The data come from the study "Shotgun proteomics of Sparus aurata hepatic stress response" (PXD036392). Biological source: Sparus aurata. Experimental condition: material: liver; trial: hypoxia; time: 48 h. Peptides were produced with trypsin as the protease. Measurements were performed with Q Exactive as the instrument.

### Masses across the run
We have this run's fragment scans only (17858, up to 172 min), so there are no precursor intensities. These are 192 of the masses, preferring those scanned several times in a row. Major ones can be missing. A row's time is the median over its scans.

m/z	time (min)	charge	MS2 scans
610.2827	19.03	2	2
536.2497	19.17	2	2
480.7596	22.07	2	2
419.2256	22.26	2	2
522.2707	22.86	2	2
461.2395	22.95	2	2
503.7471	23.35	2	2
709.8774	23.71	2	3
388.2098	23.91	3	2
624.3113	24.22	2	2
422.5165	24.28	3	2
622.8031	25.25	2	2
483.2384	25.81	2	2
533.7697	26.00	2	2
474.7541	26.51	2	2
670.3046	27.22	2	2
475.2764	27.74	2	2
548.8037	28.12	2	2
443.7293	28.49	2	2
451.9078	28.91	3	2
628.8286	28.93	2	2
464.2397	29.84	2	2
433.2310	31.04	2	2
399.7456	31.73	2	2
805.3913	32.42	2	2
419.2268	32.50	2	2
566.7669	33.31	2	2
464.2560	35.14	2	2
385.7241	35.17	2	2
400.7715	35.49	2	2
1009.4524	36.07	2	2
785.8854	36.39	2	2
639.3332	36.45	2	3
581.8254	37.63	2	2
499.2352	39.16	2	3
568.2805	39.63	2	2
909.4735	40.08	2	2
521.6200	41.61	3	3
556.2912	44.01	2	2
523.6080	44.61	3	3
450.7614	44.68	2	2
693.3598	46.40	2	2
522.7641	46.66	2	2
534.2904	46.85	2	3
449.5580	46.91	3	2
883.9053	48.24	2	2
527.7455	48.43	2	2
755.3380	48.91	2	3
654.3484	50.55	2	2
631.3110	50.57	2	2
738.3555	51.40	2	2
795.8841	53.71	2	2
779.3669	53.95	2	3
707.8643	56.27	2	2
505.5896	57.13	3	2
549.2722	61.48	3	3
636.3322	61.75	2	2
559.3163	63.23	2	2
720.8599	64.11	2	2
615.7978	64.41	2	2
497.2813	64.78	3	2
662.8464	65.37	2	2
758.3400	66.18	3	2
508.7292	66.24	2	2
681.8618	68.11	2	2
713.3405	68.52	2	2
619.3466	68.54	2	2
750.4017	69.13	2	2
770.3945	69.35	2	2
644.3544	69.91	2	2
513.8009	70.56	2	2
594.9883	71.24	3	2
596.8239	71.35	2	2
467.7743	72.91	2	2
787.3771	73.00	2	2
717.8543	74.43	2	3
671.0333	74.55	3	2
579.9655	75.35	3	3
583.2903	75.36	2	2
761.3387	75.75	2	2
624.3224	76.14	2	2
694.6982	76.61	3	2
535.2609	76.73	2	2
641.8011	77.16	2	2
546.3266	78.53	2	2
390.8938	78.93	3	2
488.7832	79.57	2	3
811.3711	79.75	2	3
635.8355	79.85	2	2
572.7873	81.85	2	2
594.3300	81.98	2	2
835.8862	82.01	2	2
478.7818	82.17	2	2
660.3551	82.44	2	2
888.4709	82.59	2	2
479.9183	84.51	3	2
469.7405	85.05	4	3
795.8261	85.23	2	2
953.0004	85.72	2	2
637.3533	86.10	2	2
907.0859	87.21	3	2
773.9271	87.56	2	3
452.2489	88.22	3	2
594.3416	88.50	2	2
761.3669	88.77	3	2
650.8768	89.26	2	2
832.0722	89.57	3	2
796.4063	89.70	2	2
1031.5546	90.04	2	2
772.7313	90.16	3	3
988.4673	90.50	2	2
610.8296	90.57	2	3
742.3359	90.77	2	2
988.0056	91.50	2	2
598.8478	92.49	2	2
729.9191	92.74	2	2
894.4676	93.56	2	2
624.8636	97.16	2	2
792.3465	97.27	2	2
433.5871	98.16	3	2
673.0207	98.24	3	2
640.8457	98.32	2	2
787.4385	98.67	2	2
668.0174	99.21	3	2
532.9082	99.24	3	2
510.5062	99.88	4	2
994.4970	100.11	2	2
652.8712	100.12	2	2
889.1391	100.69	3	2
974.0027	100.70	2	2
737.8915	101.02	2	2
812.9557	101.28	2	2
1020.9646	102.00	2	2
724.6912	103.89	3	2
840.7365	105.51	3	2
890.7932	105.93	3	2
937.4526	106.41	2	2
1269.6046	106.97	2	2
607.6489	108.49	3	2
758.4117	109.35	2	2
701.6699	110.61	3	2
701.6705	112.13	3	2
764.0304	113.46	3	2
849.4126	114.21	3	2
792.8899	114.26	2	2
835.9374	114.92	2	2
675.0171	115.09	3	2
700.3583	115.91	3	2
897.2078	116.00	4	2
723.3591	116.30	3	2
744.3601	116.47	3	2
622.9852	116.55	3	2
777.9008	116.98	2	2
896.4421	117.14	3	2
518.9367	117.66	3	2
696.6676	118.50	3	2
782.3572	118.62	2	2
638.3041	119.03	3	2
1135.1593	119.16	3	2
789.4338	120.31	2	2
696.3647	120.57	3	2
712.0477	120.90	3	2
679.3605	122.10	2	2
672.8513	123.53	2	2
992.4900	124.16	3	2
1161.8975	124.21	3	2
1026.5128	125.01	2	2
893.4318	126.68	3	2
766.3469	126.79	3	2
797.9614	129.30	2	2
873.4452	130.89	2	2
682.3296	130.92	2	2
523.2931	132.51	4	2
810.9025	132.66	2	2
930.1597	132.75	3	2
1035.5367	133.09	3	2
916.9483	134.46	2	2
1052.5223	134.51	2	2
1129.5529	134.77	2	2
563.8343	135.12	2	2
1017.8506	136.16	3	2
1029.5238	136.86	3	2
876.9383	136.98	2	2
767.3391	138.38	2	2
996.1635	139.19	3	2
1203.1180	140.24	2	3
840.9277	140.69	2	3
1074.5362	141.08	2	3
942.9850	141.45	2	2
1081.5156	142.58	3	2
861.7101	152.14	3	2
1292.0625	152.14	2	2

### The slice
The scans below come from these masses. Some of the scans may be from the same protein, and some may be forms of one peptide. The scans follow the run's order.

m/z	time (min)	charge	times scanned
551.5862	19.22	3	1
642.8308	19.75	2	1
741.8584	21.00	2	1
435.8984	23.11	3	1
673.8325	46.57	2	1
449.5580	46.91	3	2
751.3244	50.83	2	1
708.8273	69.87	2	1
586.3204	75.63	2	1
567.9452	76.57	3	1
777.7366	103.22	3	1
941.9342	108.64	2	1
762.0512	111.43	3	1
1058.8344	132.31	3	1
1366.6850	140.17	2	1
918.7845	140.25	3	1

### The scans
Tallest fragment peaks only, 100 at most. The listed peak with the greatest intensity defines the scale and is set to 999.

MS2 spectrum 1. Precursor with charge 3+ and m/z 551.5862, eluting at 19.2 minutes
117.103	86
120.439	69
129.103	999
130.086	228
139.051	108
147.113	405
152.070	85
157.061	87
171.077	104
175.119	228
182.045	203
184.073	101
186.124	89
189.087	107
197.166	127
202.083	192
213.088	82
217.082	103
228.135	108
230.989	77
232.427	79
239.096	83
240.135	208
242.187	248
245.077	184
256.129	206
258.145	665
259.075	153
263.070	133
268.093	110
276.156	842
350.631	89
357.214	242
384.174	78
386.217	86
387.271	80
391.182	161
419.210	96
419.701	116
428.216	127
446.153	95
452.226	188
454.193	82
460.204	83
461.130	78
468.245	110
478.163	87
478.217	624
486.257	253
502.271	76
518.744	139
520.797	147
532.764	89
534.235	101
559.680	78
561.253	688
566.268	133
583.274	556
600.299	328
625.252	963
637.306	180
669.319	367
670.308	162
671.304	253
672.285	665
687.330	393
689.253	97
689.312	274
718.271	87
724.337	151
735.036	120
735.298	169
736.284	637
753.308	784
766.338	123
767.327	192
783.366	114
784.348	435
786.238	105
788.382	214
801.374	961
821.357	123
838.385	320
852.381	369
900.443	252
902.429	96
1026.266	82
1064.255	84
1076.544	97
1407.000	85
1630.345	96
Annotation:
- y1 +K, 147.113
- y2 +E, 276.156
- y3 +D, 391.182
- y4 +S, 478.217
- y5 +M(ox), 625.252
- y6 +Q, 753.308
- y7 +V, 852.381
- b2 +KL, 242.187
- b3 +D, 357.214
- b4 +E, 486.257
- b5 +N, 600.299
- b6 +S, 687.330
- b7 +N, 801.374
- b8 +V, 900.443
- y1-H2O, 129.103
- y1-NH3, 130.086
- y2-H2O, 258.145
- y4-H2O, 460.204
- y5-CH4SO, 561.253
- y6-CH4SO, 689.312
- y6-H2O, 735.298
- y6-NH3, 736.284
- y7-CH4SO, 788.382
- y8-CH4SO, 902.429
- b4-H2O, 468.245
- b5-NH3, 583.274
- b6-H2O, 669.319
- b6-NH3, 670.308
- b7-H2O, 783.366
- b7-NH3, 784.348
- internal-NS-H2O, 184.073
- internal-NS, 202.083
- internal-DE-CO, 217.082
- internal-VQ, 228.135
- internal-DE, 245.077
- internal-DENS, 446.153
- internal-QM(ox)SD, 478.163
Putative peptide: KLDENSNVQM(ox)SDEK
Assignment confidence: 0.99

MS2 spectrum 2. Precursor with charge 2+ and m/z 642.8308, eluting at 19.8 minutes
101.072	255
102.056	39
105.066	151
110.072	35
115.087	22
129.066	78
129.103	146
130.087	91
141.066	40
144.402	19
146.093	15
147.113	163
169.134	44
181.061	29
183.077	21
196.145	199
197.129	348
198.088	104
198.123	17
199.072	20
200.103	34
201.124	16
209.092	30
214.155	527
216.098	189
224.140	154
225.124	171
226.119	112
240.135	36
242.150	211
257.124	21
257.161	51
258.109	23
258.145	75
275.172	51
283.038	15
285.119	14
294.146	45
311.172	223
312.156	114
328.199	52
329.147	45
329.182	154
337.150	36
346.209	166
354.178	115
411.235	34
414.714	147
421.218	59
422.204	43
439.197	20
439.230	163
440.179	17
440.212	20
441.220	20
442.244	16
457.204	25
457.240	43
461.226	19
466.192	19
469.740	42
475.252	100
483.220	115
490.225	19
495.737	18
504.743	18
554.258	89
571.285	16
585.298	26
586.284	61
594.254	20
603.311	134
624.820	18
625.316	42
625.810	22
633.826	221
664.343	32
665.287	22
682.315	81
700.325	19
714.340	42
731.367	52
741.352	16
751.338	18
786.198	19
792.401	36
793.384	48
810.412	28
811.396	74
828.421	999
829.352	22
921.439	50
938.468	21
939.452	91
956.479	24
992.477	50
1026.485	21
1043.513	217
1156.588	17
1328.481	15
Annotation:
- y1 +K, 147.113
- y2 +Q, 275.172
- y3 +A, 346.209
- y4 +E, 475.252
- y5 +Q, 603.311
- y6 +Q, 731.367
- y7 +P, 828.421
- y7 2+, 414.714
- y8 +Q, 956.479
- y9 +S, 1043.513
- y10 +L, 1156.588
- b2 +QL, 242.150
- b3 +S, 329.182
- b4 +Q, 457.240
- b7 +PQQ, 810.412
- b8 +E, 939.452
- y1-H2O, 129.103
- y1-NH3, 130.087
- y2-H2O, 257.161
- y2-NH3, 258.145
- y3-H2O, 328.199
- y5-H2O, 585.298
- y5-NH3, 586.284
- y6-NH3, 714.340
- y7-NH3, 811.396
- y8-H2O, 938.468
- y8-H2O 2+, 469.740
- y9-NH3, 1026.485
- b2-H2O, 224.140
- b2-NH3, 225.124
- b3-H2O, 311.172
- b3-NH3, 312.156
- b4-H2O, 439.230
- b4-NH3, 440.212
- b6-H2O, 664.343
- b7-H2O, 792.401
- b7-NH3, 793.384
- b8-H2O, 921.439
- b9-H2O, 992.477
- a1, 101.072
- a2, 214.155
- prec-H2O 2+, 633.826
- internal-SQ-H2O, 198.088
- internal-QP-CO, 198.123
- internal-AQ, 200.103
- internal-LS, 201.124
- internal-SQ, 216.098
- internal-QP, 226.119
- internal-QQ, 257.124
- internal-QE, 258.109
- internal-QEA, 329.147
- internal-QPQ, 354.178
- internal-QQEA, 457.204
- internal-PQQE, 483.220
- internal-PQQEA, 554.258
- internal-PQQEAQ, 682.315
- imm E, 102.056
Putative peptide: QLSQPQQEAQK
Assignment confidence: 0.99

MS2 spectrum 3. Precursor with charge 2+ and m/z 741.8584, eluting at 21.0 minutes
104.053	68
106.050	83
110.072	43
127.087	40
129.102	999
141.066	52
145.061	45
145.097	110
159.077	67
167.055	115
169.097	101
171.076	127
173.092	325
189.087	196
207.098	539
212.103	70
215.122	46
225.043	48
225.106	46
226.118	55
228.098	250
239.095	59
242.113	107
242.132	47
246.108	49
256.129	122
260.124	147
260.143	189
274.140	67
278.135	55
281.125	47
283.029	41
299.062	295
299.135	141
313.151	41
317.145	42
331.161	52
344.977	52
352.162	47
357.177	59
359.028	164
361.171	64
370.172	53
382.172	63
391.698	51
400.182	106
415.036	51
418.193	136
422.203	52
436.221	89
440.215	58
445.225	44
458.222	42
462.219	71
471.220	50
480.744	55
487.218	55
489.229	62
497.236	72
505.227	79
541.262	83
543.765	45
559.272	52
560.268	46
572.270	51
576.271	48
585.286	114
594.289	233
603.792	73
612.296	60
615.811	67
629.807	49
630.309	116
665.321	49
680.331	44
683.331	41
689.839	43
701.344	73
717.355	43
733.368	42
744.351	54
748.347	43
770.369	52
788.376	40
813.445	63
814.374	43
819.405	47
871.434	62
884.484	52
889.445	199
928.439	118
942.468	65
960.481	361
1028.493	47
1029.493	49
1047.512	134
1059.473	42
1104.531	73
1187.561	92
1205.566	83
Annotation:
- y1 +S, 106.050
- y2 +T, 207.098
- y3 +A, 278.135
- b2 +KM, 260.143
- b7, 717.355
- b9 +TA, 889.445
- b9 2+, 445.225
- b10 +A, 960.481
- b10 2+, 480.744
- b11 +S, 1047.512
- b12 +G, 1104.531
- y2-H2O, 189.087
- y3-H2O, 260.124
- y4-H2O, 361.171
- y5-H2O, 418.193
- y6-H2O, 505.227
- y9-H2O, 748.347
- b2-H2O, 242.132
- b9-H2O, 871.434
- b9-H2O 2+, 436.221
- b10-H2O, 942.468
- b11-H2O, 1029.493
- b12-H2O 2+, 543.765
- b13-H2O, 1187.561
- b13-H2O 2+, 594.289
- b14-H2O 2+, 629.807
- b15-H2O 2+, 680.331
- internal-SGT-H2O, 228.098
- internal-SGT, 246.108
- internal-PAS, 256.129
- internal-TTA, 274.140
- internal-ASGT, 317.145
- internal-TAAS, 331.161
- internal-PAST, 357.177
- internal-PASTT, 458.222
- internal-PASTTT, 559.272
- imm M, 104.053
Putative peptide: KMPASTTTAASGTATS
Assignment confidence: 0.99

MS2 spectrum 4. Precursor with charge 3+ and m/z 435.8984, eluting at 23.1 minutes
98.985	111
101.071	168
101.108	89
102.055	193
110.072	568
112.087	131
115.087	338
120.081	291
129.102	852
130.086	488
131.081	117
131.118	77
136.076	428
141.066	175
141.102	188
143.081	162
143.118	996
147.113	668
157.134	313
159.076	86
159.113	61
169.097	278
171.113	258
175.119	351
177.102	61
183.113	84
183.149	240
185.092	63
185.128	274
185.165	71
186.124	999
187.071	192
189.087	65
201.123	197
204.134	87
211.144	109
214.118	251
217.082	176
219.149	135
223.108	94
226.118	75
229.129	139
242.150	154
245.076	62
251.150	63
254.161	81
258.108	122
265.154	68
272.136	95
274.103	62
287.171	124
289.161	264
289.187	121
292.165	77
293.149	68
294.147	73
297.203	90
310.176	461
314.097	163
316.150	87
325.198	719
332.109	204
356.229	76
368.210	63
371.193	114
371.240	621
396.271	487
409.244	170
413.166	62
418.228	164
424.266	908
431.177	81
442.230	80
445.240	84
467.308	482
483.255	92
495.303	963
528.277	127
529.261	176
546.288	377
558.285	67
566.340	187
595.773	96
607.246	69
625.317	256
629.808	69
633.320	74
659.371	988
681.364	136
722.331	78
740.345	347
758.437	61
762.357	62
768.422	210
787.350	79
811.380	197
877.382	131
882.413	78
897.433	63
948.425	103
Annotation:
- y1 +K, 147.113
- y2 +Y, 310.176
- y3 +V, 409.244
- y5 +SE, 625.317
- y6 +D, 740.345
- y7 +A, 811.380
- y8 +A, 882.413
- b2 +RP, 254.161
- b3 +A, 325.198
- b4 +V, 424.266
- b5 +A, 495.303
- b6 +A, 566.340
- b7 +D, 681.364
- b9 +SE, 897.433
- y1-H2O, 129.102
- y1-NH3, 130.086
- y2-H2O, 292.165
- y2-NH3, 293.149
- y6-H2O, 722.331
- a3, 297.203
- a4, 396.271
- a5, 467.308
- internal-AVA, 242.150
- internal-AAD, 258.108
- internal-ADS, 274.103
- internal-DSE-H2O, 314.097
- internal-SEV, 316.150
- internal-DSE, 332.109
- internal-DSEV, 431.177
- imm K, 101.108
- imm E, 102.055
- imm R-NH3, 112.087
- imm Y, 136.076
Putative peptide: RPAVAADSEVYK
Assignment confidence: 0.99

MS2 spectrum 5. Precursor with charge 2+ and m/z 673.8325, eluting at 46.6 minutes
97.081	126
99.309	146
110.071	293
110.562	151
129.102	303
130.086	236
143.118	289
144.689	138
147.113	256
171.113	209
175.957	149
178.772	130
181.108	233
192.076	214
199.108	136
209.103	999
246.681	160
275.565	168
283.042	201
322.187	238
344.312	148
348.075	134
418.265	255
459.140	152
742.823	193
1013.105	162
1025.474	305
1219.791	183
Annotation:
- y1 +K, 147.113
- y4 +SAL, 418.265
- y9, 1025.474
- b2 +AH, 209.103
- b3 +L, 322.187
- y1-H2O, 129.102
- y1-NH3, 130.086
- a2, 181.108
- imm H, 110.071
Putative peptide: AHLEFESDSALK
Assignment confidence: 0.90

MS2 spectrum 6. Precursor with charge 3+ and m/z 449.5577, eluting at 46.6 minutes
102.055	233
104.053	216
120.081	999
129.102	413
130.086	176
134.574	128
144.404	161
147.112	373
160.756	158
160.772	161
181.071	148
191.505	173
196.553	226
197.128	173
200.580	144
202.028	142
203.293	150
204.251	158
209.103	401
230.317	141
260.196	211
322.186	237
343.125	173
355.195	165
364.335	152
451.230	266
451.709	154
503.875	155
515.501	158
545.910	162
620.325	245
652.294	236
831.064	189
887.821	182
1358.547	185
The same neutral mass as scan 5, at another charge and at about the same time. Recurring here: scan 5's b2, b3 and y1.
Annotation:
- y1 +K, 147.112
- y2 +L, 260.196
- y6, 620.325
- b2 +AH, 209.103
- b3 +L, 322.186
- b4 +E, 451.230
- y1-H2O, 129.102
- y1-NH3, 130.086
- imm E, 102.055
- imm F, 120.081
Putative peptide: AHLEFESDSALK
Assignment confidence: 0.99

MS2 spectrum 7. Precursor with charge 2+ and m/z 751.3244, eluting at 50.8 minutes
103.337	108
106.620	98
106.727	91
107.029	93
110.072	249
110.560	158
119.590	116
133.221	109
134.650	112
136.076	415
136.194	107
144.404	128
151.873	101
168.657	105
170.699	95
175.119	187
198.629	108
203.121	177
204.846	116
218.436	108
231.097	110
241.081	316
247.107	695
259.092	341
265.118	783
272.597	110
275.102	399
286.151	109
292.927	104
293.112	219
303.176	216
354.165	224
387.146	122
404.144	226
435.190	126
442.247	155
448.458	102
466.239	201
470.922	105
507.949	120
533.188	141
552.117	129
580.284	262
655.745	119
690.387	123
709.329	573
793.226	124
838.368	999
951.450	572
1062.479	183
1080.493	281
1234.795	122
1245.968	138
Annotation:
- y1 +R, 175.119
- y2 +Q, 303.176
- y3 +Y, 466.239
- y4 +N, 580.284
- y5 +E, 709.329
- y6 +E, 838.368
- y7 +L, 951.450
- y8 +E, 1080.493
- b2 +EY, 293.112
- y2-NH3, 286.151
- y8-H2O, 1062.479
- b2-H2O, 275.102
- b3-H2O, 404.144
- b4-H2O, 533.188
- a2, 265.118
- internal-EE-CO, 231.097
- internal-EE-H2O, 241.081
- internal-EE, 259.092
- imm Y, 136.076
Putative peptide: EYEELEENYQR
Assignment confidence: 0.99

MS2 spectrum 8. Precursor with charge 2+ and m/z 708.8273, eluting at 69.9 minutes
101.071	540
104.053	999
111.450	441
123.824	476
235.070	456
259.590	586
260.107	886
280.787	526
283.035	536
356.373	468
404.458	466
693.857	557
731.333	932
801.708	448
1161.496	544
Annotation:
- y6, 731.333
- b2 +MQ, 260.107
- imm Q, 101.071
- imm M, 104.053
Putative peptide: MQSEPIPEGWDK
Assignment confidence: 0.60

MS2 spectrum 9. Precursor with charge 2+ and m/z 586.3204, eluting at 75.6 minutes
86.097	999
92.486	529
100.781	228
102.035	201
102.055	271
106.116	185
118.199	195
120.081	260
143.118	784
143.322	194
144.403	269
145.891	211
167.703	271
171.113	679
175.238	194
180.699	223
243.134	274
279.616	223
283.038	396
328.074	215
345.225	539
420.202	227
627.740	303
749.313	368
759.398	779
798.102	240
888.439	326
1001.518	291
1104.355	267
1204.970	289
Annotation:
- y3 +GIR, 345.225
- y7, 759.398
- y8 +E, 888.439
- y9 +L, 1001.518
- b2 +AV, 171.113
- a2, 143.118
- internal-LE, 243.134
- imm L/I, 86.097
- imm E, 102.055
Putative peptide: AVLEGELDGIR
Assignment confidence: 0.90

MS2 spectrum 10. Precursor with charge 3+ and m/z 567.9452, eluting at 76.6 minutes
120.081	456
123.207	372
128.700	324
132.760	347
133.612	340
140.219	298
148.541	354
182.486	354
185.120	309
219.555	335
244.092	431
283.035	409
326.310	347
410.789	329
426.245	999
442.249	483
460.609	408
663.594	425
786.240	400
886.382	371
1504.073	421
Annotation:
- y4, 426.245
- b3 +AGD, 244.092
- imm F, 120.081
Putative peptide: AGDQVSDFSQQLPGPR
Assignment confidence: 0.60

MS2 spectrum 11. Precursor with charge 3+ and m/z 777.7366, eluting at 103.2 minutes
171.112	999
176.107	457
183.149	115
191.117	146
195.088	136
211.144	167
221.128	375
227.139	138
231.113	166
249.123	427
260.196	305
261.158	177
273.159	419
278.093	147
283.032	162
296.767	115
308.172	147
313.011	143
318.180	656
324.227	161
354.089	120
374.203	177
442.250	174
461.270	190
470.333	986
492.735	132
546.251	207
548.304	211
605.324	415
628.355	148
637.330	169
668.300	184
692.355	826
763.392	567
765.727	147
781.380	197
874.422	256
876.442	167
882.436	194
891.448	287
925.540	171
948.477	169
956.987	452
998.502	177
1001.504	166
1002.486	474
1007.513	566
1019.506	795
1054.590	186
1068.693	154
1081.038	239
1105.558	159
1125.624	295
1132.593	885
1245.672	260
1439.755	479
Annotation:
- y2 +LK, 260.196
- y4 +SN, 461.270
- y5 +S, 548.304
- y6 +G, 605.324
- y7 +S, 692.355
- y8 +A, 763.392
- y9 +Q, 891.448
- y10 +Q, 1019.506
- y11 +I, 1132.593
- y12 +L, 1245.672
- y14 +GH, 1439.755
- y19 2+, 956.987
- y20 2+ +T, 1007.513
- y21 2+ +F, 1081.038
- b2 +VA, 171.112
- b3 +F, 318.180
- y10-H2O, 1001.504
- y10-NH3, 1002.486
- y17-NH3 2+, 876.442
- y19-NH3 2+, 948.477
- y20-H2O 2+, 998.502
- b9-H2O, 874.422
- internal-GH, 195.088
- internal-FT-CO, 221.128
- internal-FT-H2O, 231.113
- internal-FT, 249.123
- internal-GHL, 308.172
Putative peptide: VAFTGSTEVGHLIQQASGSSNLK
Assignment confidence: 0.99

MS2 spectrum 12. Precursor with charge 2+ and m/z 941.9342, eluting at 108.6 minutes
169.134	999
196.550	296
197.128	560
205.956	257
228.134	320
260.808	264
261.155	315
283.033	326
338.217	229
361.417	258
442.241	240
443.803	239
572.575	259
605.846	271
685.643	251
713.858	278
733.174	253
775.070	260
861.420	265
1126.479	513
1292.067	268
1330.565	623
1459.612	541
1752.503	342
Annotation:
- y2 +NK, 261.155
- y9, 1126.479
- y11 +GF, 1330.565
- y12 +E, 1459.612
- b2 +IN, 228.134
Putative peptide: INPVEGFSANWDYENK
Assignment confidence: 0.90

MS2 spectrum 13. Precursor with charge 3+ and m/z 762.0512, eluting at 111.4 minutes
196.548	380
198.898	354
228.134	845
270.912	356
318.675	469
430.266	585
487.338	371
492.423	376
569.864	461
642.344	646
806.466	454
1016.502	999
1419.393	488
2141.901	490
Annotation:
- y4, 430.266
- y6 +PD, 642.344
- y9 +PNY, 1016.502
- b2 +IN, 228.134
Putative peptide: INIAVFHPNFDPNYPDSPVK
Assignment confidence: 0.60

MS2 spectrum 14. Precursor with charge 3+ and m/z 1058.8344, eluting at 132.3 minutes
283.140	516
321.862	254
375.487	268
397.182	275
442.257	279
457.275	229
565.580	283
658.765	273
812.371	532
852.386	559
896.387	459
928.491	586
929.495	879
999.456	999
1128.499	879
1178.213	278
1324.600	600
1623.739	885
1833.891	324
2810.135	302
Annotation:
- y8, 852.386
- y9 +F, 999.456
- y10 +E, 1128.499
- y15, 1623.739
- y15 2+, 812.371
- b8, 896.387
- b12, 1324.600
- internal-PNA, 283.140
- internal-PNAN, 397.182
Putative peptide: YAFSANNQPTMVP(ox)IPNANVEFGTATEMSR as its M+1 isotope
Assignment confidence: 0.25
Other possibilities: YAFSANNQPTM(ox)VPIPNANVEFGTATEMSR as its M+1 isotope, probability 0.25; YAFSANNQP(ox)TMVPIPNANVEFGTATEMSR as its M+1 isotope, probability 0.10
These differ only in where the modification sits.

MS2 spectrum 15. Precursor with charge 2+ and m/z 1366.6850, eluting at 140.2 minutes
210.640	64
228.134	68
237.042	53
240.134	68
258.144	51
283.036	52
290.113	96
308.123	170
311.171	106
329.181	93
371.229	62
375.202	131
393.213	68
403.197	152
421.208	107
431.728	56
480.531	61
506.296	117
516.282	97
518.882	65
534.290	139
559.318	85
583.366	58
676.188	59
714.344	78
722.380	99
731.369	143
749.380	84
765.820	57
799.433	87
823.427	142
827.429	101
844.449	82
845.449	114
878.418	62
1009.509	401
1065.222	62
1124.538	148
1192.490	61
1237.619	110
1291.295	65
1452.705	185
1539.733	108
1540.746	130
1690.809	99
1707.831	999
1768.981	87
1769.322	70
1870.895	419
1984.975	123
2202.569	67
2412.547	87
Annotation:
- y5, 559.318
- y6 +Y, 722.380
- y7 +T, 823.427
- y8 +W, 1009.509
- y9 +D, 1124.538
- y10 +I, 1237.619
- y13 +GGT, 1452.705
- y14 +S, 1539.733
- y16 +PA, 1707.831
- y17 +Y, 1870.895
- b3 +YGS, 308.123
- b4 +I, 421.208
- b5 +I, 534.290
- b7 +NT, 749.380
- y16-NH3, 1690.809
- b3-H2O, 290.113
- b4-H2O, 403.197
- b5-H2O, 516.282
- b7-H2O, 731.369
- b8-H2O, 844.449
- a4, 393.213
- a5, 506.296
- internal-IN, 228.134
- internal-GSI-H2O, 240.134
- internal-GSI, 258.144
- internal-INT-H2O, 311.171
- internal-INT, 329.181
- internal-GSII, 371.229
- y14 isotope, 1540.746
Putative peptide: YGSIINTIYPASGGTIDWTYNQGIK
Assignment confidence: 0.99

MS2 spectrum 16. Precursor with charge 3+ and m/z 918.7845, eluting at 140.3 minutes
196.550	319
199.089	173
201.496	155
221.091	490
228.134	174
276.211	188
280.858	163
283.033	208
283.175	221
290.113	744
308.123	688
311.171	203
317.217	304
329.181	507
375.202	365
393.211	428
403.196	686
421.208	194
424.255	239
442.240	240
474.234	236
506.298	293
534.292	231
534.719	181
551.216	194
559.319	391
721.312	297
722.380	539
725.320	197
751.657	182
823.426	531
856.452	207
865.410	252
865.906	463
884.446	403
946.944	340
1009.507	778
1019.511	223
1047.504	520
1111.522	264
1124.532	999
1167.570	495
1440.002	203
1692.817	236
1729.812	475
Annotation:
- y3 +GIK, 317.217
- y5 +NQ, 559.319
- y6 +Y, 722.380
- y7 +T, 823.426
- y8 +W, 1009.507
- y16, 1729.812
- y16 2+, 865.410
- y17 2+ +Y, 946.944
- y21 2+, 1167.570
- b2 +YG, 221.091
- b3 +S, 308.123
- b4 +I, 421.208
- b5 +I, 534.292
- b3-H2O, 290.113
- b4-H2O, 403.196
- a4, 393.211
- a5, 506.298
- internal-IN, 228.134
- internal-INT-H2O, 311.171
- internal-INT, 329.181
- y16 2+ isotope, 865.906
Putative peptide: YGSIINTIYPASGGTIDWTYNQGIK and a sodium ion in place of a proton (+21.982 Da), position not fixed by the fragments
Assignment confidence: 0.40

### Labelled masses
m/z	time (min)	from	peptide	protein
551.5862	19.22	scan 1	KLDENSNVQM(ox)SDEK	cyp1a1
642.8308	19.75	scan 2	QLSQPQQEAQK	AP2A1
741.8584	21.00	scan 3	KMPASTTTAASGTATS	EIF3L
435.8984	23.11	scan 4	RPAVAADSEVYK	PDLIM1
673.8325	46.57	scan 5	AHLEFESDSALK	UCHL3
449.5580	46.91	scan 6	AHLEFESDSALK	UCHL3
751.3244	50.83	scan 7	EYEELEENYQR	Pyruvate carboxylase (A0A671YZ76)
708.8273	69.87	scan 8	MQSEPIPEGWDK (uncertain)	Zgc:136472 (A0A671XCP7), if the peptide is right
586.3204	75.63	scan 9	AVLEGELDGIR	GCAT
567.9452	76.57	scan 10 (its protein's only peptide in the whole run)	AGDQVSDFSQQLPGPR (uncertain)	SEPHS2, if the peptide is right (rests on one peptide)
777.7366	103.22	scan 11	VAFTGSTEVGHLIQQASGSSNLK	ALDH2
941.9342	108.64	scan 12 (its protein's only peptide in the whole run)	INPVEGFSANWDYENK	COX4I1 (rests on one peptide)
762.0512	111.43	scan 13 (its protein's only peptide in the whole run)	INIAVFHPNFDPNYPDSPVK (uncertain)	si:ch73-22o12.1, if the peptide is right (rests on one peptide)
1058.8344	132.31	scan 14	YAFSANNQPTMVP(ox)IPNANVEFGTATEMSR as its M+1 isotope (only a guess)	Metalloendopeptidase (A0A671XG91), if the peptide is right
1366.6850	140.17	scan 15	YGSIINTIYPASGGTIDWTYNQGIK	CPA1
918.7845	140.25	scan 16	YGSIINTIYPASGGTIDWTYNQGIK plus a sodium ion in place of a proton (+21.982 Da), site not determined (only a guess)	CPA1, if the peptide is right